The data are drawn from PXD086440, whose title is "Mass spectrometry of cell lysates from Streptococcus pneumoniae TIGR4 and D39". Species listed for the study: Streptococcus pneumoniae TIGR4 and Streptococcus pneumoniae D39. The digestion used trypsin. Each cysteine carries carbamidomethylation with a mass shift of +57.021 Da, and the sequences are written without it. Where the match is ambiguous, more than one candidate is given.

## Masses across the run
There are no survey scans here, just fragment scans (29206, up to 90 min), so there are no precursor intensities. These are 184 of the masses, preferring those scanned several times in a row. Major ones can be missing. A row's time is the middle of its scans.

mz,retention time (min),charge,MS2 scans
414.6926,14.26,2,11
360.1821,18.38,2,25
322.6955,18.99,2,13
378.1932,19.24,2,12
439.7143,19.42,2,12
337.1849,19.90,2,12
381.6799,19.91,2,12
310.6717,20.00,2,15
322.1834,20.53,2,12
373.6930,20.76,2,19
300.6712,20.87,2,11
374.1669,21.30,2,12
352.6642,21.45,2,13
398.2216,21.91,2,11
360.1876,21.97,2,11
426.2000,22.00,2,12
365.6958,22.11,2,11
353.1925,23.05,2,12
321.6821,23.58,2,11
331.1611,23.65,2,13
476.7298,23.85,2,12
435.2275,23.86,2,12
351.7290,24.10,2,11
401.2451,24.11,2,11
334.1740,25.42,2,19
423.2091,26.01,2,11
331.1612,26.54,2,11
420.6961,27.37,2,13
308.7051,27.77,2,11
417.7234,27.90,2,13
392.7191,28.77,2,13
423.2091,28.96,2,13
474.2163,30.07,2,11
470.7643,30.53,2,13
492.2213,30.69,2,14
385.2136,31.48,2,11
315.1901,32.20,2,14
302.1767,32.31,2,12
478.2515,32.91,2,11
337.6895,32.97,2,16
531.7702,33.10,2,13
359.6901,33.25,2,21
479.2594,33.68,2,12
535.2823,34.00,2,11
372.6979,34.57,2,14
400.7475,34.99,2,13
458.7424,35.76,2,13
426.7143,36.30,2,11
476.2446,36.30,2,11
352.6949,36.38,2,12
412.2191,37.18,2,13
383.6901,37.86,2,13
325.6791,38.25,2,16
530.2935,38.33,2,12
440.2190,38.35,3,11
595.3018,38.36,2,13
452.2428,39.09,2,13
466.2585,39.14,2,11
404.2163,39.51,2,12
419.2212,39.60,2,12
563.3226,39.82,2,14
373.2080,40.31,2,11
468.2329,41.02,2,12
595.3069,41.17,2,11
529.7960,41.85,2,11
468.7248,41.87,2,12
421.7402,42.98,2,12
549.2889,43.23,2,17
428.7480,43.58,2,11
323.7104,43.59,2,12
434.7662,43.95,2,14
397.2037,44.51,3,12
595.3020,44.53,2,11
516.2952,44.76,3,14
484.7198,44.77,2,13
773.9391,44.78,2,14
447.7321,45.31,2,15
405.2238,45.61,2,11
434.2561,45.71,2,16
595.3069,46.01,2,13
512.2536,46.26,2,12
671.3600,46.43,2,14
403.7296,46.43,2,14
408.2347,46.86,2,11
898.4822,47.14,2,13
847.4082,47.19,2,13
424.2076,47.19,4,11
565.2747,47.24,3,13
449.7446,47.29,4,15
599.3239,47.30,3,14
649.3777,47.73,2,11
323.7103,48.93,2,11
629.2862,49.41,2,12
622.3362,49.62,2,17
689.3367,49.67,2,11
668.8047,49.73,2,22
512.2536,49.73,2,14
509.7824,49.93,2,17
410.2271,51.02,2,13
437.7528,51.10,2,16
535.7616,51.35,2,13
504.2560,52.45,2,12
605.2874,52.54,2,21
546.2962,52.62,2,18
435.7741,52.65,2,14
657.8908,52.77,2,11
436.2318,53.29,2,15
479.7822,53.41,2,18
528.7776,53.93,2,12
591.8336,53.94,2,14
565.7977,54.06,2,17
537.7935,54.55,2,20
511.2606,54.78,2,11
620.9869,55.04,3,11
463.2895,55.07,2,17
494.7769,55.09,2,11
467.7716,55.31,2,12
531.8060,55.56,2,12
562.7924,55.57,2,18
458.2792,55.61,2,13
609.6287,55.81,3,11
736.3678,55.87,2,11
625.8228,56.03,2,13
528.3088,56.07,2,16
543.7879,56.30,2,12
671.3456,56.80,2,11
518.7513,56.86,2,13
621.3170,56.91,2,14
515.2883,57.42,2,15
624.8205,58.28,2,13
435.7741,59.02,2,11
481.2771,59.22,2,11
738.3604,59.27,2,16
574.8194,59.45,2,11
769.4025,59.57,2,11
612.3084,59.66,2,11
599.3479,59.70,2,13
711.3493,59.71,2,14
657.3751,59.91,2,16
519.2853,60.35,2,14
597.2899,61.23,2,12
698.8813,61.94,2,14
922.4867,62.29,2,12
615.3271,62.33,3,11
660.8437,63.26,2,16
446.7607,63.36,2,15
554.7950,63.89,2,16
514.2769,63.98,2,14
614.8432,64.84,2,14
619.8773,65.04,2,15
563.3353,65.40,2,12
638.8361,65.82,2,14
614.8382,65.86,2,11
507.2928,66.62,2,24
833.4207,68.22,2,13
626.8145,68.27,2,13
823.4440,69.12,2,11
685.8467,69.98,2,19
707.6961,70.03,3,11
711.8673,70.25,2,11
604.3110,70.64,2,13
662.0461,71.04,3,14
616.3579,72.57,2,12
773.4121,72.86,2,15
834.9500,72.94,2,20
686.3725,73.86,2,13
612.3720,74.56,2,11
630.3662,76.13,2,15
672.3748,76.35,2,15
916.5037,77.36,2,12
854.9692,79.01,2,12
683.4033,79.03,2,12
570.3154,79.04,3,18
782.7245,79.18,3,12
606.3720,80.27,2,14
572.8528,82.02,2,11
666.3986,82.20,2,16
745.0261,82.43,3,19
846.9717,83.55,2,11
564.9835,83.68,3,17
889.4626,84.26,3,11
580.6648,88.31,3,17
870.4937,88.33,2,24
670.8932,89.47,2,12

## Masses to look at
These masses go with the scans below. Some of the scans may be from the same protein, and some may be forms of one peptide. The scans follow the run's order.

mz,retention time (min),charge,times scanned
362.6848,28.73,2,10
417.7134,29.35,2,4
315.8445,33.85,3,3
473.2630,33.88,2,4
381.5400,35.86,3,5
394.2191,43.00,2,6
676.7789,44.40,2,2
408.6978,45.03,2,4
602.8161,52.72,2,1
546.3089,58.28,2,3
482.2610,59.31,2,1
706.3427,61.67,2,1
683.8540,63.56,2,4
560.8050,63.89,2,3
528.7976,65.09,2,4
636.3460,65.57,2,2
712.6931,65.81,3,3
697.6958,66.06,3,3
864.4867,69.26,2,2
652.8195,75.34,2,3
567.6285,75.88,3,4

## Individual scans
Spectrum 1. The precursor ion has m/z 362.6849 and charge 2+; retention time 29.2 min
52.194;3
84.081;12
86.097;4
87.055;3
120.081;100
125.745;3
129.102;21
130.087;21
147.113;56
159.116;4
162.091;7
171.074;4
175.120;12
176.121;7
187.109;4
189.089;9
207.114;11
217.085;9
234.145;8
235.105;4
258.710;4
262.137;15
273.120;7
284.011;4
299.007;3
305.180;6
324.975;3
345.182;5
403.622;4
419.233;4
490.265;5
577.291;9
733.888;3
Explained peaks:
y1	147.113
y2	234.145
y3	305.180
y4	419.233
y5	490.265
y6	577.291
b2	235.105
y1-18	129.102
y1-17	130.087
a2	207.114
internal-SAN	273.120
immonium K-17	84.081
immonium N	87.055
immonium F	120.081
Best match: FSANASK
Match confidence: almost certain, 99%

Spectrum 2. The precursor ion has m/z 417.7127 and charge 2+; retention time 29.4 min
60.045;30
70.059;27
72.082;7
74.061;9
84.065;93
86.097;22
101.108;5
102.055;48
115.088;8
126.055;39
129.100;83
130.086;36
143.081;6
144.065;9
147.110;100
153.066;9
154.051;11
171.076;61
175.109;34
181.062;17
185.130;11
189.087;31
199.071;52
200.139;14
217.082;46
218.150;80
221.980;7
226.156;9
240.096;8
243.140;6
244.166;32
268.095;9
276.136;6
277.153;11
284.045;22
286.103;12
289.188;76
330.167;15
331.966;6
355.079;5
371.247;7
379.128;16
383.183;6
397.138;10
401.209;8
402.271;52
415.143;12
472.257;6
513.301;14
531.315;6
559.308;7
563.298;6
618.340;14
Explained peaks:
y2	218.150
y3	289.188
y4	402.271
y5	531.315
y6	618.340
b2	217.082
y1-17	130.086
y2-18	200.139
y5-18	513.301
b2-18	199.071
b3-18	286.103
b4-18	415.143
a1	102.055
a2	189.087
internal-SEL	330.167
immonium S	60.045
immonium L/I	86.097
immonium K	101.108
Best match: ESSELAAK
Match confidence: almost certain, 99%

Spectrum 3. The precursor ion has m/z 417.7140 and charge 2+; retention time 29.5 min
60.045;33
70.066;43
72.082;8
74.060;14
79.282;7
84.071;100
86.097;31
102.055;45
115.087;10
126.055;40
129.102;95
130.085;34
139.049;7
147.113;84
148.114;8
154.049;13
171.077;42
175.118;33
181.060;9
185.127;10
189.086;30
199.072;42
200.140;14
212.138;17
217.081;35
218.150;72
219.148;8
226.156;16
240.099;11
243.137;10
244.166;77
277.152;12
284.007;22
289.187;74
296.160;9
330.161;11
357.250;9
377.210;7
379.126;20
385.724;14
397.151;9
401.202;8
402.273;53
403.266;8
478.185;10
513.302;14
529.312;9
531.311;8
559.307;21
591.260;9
The same precursor as scan 2 and at about the same time. Recurring here: scan 2's b2, y2, y3, y4 and y5.
Explained peaks:
y1	147.113
y2	218.150
y3	289.187
y4	402.273
y5	531.311
b2	217.081
y1-18	129.102
y1-17	130.085
y2-18	200.140
y5-18	513.302
b2-18	199.072
a1	102.055
a2	189.086
internal-SELA	401.202
immonium S	60.045
immonium L/I	86.097
y1 isotope	148.114
Best match: ESSELAAK
Match confidence: almost certain, 99%

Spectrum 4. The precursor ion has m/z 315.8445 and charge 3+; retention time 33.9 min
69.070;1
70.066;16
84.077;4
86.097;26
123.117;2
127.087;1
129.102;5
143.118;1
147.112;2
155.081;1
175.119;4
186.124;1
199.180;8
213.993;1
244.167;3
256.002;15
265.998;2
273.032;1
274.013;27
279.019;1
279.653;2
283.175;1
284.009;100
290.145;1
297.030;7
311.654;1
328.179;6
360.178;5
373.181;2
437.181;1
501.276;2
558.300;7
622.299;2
Explained peaks:
y1	175.119
y2	290.145
y3	437.181
y5	622.299
y5^2	311.654
y6^2	360.178
y3-64	373.181
y4-64	501.276
y5-64	558.300
y5-64^2	279.653
y6-64^2	328.179
a2	199.180
internal-PGK	283.175
immonium P	70.066
immonium L/I	86.097
Best match: IIPGKM(ox)DR
Match confidence: almost certain, 99%

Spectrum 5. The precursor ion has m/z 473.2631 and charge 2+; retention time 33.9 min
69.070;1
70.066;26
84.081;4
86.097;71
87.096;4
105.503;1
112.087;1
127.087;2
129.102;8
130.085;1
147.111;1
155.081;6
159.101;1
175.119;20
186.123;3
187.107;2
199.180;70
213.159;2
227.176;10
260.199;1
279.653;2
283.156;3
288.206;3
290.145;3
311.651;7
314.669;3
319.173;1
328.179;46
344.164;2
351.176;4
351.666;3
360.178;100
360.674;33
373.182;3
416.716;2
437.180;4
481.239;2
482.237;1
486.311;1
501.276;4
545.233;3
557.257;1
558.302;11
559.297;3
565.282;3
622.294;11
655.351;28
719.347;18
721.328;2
Same neutral mass as scan 4, in a different charge state and at about the same time. The peaks in common include that scan's y1, y2, y3, y5, y5^2 and y6^2.
Explained peaks:
y1	175.119
y2	290.145
y3	437.180
y4	565.282
y5	622.294
y5^2	311.651
y6	719.347
y6^2	360.178
y7^2	416.716
b2	227.176
y3-64	373.182
y4-64	501.276
y5-64	558.302
y5-64^2	279.653
y6-64	655.351
y6-64^2	328.179
y6-18^2	351.176
y6-17^2	351.666
a2	199.180
internal-PG-28	127.087
internal-PG	155.081
internal-GK	186.123
internal-PGKM(ox)D	545.233
immonium P	70.066
immonium K-17	84.081
immonium L/I	86.097
immonium R-17	112.087
Best match: IIPGKM(ox)DR
Match confidence: almost certain, 99%

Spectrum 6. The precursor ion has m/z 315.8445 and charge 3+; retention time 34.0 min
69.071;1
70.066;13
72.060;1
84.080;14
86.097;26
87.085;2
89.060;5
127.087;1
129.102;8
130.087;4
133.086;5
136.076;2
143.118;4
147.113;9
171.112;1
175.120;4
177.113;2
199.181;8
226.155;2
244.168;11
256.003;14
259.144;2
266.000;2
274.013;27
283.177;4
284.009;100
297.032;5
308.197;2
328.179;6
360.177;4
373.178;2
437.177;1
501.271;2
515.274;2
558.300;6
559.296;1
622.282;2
Same precursor as scan 4 and at about the same time. Recurring here: scan 4's y1, y3 and y6^2.
Explained peaks:
y1	175.120
y3	437.177
y6^2	360.177
y5-64	558.300
y6-64^2	328.179
a2	199.181
immonium P	70.066
immonium K-17	84.080
immonium L/I	86.097
Best match: IIPGKM(ox)DR
Match confidence: highly likely, 90%

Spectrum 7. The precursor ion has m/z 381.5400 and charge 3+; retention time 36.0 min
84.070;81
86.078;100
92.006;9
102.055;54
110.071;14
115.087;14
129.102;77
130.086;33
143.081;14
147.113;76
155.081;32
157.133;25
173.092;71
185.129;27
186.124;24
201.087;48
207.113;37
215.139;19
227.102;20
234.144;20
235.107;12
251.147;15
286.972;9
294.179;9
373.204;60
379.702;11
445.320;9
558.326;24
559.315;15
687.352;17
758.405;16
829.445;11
Explained peaks:
y1	147.113
y3	373.204
y5	558.326
y7	758.405
y7^2	379.702
y8	829.445
b2	201.087
y1-18	129.102
y1-17	130.086
a2	173.092
immonium E	102.055
Best match: AELAAEGKPEK
Match confidence: almost certain, 99%

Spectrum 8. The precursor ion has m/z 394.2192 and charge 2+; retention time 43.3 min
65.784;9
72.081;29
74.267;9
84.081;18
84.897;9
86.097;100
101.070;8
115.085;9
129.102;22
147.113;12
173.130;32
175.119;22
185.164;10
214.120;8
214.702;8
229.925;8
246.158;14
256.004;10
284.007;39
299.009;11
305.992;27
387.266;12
Explained peaks: no assignments
Best match: unidentified

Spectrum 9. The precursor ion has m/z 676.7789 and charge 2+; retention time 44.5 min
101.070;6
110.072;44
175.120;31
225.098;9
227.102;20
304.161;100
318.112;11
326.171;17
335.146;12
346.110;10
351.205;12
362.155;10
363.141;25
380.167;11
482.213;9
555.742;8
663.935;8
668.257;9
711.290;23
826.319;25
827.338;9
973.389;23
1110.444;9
Explained peaks:
y1	175.120
y2	304.161
y5	711.290
y6	826.319
y7	973.389
y8	1110.444
b3	380.167
b2-18	225.098
b3-18	362.155
b3-17	363.141
a1	101.070
immonium H	110.072
Best match: QNHFDYEDER
Match confidence: almost certain, 99%

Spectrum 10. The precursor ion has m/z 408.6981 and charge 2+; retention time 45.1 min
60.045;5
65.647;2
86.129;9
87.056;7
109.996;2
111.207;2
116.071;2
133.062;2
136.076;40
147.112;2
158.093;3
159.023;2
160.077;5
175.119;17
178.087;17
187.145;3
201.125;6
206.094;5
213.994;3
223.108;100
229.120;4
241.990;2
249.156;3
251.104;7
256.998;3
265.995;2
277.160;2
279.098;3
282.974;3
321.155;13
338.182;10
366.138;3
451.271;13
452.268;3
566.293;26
Explained peaks:
y1	147.112
y5	566.293
b2	251.104
a1	60.045
a2	223.108
immonium Y	136.076
Best match: SYFGQSK
Match confidence: less likely, 35%
Other candidates: something else (more likely than not, 65%)

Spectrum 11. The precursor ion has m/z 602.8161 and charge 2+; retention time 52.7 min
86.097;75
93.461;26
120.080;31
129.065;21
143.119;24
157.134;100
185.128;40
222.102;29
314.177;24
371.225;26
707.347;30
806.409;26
Explained peaks:
y6	707.347
y7	806.409
b2	185.128
a2	157.134
immonium L/I	86.097
Best match: AIDVVIM(ox)GNEK
Match confidence: highly likely, 90%

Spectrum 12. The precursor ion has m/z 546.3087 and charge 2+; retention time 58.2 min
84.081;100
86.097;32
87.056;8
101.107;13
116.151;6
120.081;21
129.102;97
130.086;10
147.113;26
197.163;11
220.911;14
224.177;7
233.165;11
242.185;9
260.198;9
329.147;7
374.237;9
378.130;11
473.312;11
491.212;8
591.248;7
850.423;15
Explained peaks:
y1	147.113
y2	260.198
y3	374.237
y4	473.312
y7	850.423
b2	242.185
y1-18	129.102
y1-17	130.086
b2-18	224.177
a1	101.107
internal-DVN	329.147
internal-FDD	378.130
internal-LFDD	491.212
immonium K-17	84.081
immonium L/I	86.097
immonium N	87.056
immonium F	120.081
Best match: KLFDDVNIK
Match confidence: almost certain, 99%

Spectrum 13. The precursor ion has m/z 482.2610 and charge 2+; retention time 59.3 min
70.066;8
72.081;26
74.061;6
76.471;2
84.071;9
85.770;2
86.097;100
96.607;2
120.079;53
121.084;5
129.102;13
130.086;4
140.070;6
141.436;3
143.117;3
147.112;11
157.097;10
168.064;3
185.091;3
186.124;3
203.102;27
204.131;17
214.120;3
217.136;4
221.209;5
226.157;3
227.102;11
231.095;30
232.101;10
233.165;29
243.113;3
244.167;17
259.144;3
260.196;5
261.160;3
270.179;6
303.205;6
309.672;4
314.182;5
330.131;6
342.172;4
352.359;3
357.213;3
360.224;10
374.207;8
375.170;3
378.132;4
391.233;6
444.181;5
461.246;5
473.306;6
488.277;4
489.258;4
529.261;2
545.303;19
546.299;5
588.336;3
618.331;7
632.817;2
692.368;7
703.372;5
Relative to scan 12, the neutral mass is about 128.10 Da lighter. Shared peaks include that scan's y1, y2 and y4.
Explained peaks:
y1	147.112
y2	260.196
y4	473.306
y5	588.336
y6	703.372
b2	261.160
y1-18	129.102
y1-17	130.086
y3-17	357.213
a2	233.165
internal-VN-28	186.124
internal-VN	214.120
internal-DDV	330.131
internal-FDD	378.132
immonium V	72.081
immonium L/I	86.097
immonium F	120.079
immonium F isotope	121.084
Best match: LFDDVNIK
Match confidence: almost certain, 99%
Another precursor seems to contribute: VGLFGGAGVGK, 2+, precursor 481.28. Ions: b2 157.097, b3 270.179, y4 360.224, y7 545.303, y8 692.368

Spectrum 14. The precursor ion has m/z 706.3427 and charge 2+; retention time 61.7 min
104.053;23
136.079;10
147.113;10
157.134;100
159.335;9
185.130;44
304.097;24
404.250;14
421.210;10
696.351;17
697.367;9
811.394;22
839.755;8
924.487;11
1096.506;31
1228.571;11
Explained peaks:
y1	147.113
y4	404.250
y6	696.351
y7	811.394
y10	1096.506
b2	185.130
a2	157.134
internal-MGD	304.097
immonium M	104.053
Best match: AIMGDIDYEGTVK
Match confidence: almost certain, 99%

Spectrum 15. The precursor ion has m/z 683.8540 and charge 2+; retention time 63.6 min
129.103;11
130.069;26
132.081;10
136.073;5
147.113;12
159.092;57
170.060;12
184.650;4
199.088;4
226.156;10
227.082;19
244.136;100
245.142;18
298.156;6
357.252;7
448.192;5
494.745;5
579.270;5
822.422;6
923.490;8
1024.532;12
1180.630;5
Explained peaks:
y1	147.113
y3	357.252
y7	822.422
y8	923.490
y9	1024.532
y11	1180.630
y1-18	129.103
y2-18	226.156
immonium Y	136.073
immonium W	159.092
Best match: WGVTTSQSYLPK
Match confidence: almost certain, 99%

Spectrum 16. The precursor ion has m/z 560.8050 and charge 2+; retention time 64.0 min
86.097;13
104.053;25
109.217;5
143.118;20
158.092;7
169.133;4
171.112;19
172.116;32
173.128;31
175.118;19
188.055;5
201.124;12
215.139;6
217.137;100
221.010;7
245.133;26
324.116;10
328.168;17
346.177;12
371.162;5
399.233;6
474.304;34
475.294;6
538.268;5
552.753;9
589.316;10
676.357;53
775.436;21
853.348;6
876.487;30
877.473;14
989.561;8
Explained peaks:
y1	175.118
y4	474.304
y6	676.357
y7	775.436
y8	876.487
y9	989.561
b2	245.133
b3	346.177
y1-17	158.092
b3-18	328.168
a2	217.137
internal-TV-28	173.128
internal-TV	201.124
internal-LT	215.139
immonium L/I	86.097
immonium M	104.053
Best match: MLTVSDVSLR
Match confidence: almost certain, 99%

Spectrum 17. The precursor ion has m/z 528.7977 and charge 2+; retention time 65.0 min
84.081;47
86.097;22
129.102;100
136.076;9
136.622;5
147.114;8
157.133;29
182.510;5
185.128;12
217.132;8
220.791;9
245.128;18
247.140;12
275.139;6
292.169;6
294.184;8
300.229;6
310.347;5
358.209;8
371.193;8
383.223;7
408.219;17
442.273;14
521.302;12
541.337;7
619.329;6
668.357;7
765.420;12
Explained peaks:
y1	147.114
y2	294.184
y3	408.219
y4	521.302
y6	765.420
y6^2	383.223
b2	292.169
y1-18	129.102
b2-17	275.139
internal-PFINF	619.329
immonium K-17	84.081
immonium L/I	86.097
immonium Y	136.076
Best match: KYPFINFK
Match confidence: almost certain, 99%

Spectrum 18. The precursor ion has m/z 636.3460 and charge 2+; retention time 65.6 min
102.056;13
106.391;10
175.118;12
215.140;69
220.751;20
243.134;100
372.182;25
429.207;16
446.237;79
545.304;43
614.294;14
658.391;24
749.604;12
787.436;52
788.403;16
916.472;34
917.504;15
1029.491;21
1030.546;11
Explained peaks:
y1	175.118
y4	446.237
y5	545.304
y6	658.391
y7	787.436
y8	916.472
b2	243.134
b5	614.294
y4-17	429.207
a2	215.140
immonium E	102.056
Best match: IELEEIVPSSR
Match confidence: almost certain, 99%

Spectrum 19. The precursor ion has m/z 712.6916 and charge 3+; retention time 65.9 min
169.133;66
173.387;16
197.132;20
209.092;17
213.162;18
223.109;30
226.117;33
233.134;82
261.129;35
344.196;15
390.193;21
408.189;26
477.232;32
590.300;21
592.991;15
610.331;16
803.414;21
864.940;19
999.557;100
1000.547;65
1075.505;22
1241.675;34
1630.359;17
Explained peaks:
y4	390.193
y5	477.232
y8	803.414
y10	999.557
y12	1241.675
y17^2	864.940
b2	261.129
b3	408.189
b3-64	344.196
a2	233.134
Best match: M(ox)LFSGDEVNKPVNVLSGGEK
Match confidence: highly likely, 90%

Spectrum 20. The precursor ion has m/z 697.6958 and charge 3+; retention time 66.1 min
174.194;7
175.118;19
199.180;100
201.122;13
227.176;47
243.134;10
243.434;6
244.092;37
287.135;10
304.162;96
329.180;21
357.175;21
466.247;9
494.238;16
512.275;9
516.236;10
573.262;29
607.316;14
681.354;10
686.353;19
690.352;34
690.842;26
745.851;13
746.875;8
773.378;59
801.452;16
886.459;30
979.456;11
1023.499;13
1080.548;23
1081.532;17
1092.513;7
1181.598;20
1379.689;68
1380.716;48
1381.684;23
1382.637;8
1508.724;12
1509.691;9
Explained peaks:
y1	175.118
y2	304.162
y4	516.236
y5	573.262
y5^2	287.135
y6	686.353
y7	773.378
y8	886.459
y9^2	512.275
y10	1080.548
y11	1181.598
y13	1379.689
y13^2	690.352
y14	1508.724
b2	227.176
y13-18^2	681.354
y14-18^2	745.851
a2	199.180
internal-IS	201.122
internal-IE	243.134
internal-AGD	244.092
internal-LAGD	357.175
internal-PTTGH	494.238
internal-PTTGHI	607.316
Best match: ILAGDIEPTTGHISLGPDER
Match confidence: almost certain, 99%

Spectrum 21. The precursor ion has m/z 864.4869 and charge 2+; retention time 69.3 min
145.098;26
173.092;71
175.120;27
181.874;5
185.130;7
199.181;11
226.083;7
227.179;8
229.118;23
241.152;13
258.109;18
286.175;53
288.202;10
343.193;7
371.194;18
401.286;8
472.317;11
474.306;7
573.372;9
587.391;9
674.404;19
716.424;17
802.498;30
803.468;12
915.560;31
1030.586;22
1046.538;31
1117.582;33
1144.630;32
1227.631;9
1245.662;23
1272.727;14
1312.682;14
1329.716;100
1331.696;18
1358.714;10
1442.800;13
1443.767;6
Explained peaks:
y1	175.120
y2	288.202
y3	401.286
y4	472.317
y5	573.372
y8	915.560
y9	1030.586
y10	1144.630
y12	1329.716
y13	1442.800
b2	173.092
b3	286.175
y12-17	1312.682
a2	145.098
internal-AL	185.130
internal-DI	229.118
Best match: TALIGQNDIQTTALIR
Match confidence: almost certain, 99%

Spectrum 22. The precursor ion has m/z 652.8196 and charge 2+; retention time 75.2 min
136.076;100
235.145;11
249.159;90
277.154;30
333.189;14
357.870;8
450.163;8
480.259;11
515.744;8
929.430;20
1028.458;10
Explained peaks:
y2	333.189
y3	480.259
y7	929.430
b2	277.154
a2	249.159
internal-GNYD	450.163
immonium Y	136.076
Best match: LYVGNYDFWK
Match confidence: highly likely, 90%

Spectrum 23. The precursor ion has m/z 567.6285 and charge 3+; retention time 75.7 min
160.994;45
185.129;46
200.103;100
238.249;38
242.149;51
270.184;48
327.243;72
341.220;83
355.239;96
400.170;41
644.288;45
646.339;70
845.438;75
Explained peaks:
y6	646.339
y8	845.438
b2	200.103
b6	644.288
Best match: AQLTDDVIAQAEADIK
Match confidence: highly likely, 90%

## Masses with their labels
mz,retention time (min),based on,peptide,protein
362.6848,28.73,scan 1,FSANASK,"ABC transporter, ATP-binding protein (A0A0H2ZME2)"
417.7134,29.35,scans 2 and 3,ESSELAAK,"ABC transporter, ATP-binding protein (A0A0H2ZME2)"
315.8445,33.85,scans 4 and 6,IIPGKM(ox)DR,tsf
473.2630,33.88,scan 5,IIPGKM(ox)DR,tsf
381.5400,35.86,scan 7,AELAAEGKPEK,tsf
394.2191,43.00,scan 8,unassigned,-
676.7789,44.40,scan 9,QNHFDYEDER,"ABC transporter, ATP-binding protein (A0A0H2ZME2)"
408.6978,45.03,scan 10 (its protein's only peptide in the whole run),SYFGQSK (only a guess),"Group I intron endonuclease (A0AA86XQC5), if the peptide is right (rests on one peptide)"
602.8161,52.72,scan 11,AIDVVIM(ox)GNEK,"ABC transporter, ATP-binding protein (A0A0H2ZME2)"
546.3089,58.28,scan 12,KLFDDVNIK,"ABC transporter, ATP-binding protein (A0A0H2ZME2)"
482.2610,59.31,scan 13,LFDDVNIK,"ABC transporter, ATP-binding protein (A0A0H2ZME2)"
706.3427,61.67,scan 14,AIMGDIDYEGTVK,"ABC transporter, ATP-binding protein (A0A0H2ZME2)"
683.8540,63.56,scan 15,WGVTTSQSYLPK,"ABC transporter, ATP-binding protein (A0A0H2ZME2)"
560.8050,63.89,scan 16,MLTVSDVSLR,"ABC transporter, ATP-binding protein (A0A0H2ZME2)"
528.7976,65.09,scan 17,KYPFINFK,"ABC transporter, ATP-binding protein (A0A0H2ZME2)"
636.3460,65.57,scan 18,IELEEIVPSSR,"ABC transporter, ATP-binding protein (A0A0H2ZME2)"
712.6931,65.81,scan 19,M(ox)LFSGDEVNKPVNVLSGGEK,"ABC transporter, ATP-binding protein (A0A0H2ZME2)"
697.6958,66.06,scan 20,ILAGDIEPTTGHISLGPDER,"ABC transporter, ATP-binding protein (A0A0H2ZME2)"
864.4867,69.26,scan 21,TALIGQNDIQTTALIR,"ABC transporter, ATP-binding protein (A0A0H2ZME2)"
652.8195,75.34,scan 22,LYVGNYDFWK,"ABC transporter, ATP-binding protein (A0A0H2ZME2)"
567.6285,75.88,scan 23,AQLTDDVIAQAEADIK,tsf

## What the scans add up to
- Scans 1, 2, 3, 9, 11, 12, 13, 14, 15, 16, 17, 18, 19, 20, 21 and 22: 15 peptides of ABC transporter, ATP-binding protein (SPD_2057, A0A0H2ZME2). These scans cover residues 1-10, 15-23, 46-65, 71-91, 232-249, 272-278, 292-310, 348-388 and 425-444 of its 540 residues.
- Scans 4, 5, 6, 7 and 23: 3 peptides of Elongation factor Ts (tsf, Q04HW4). These scans cover residues 237-263 and 268-275 of its 346 residues.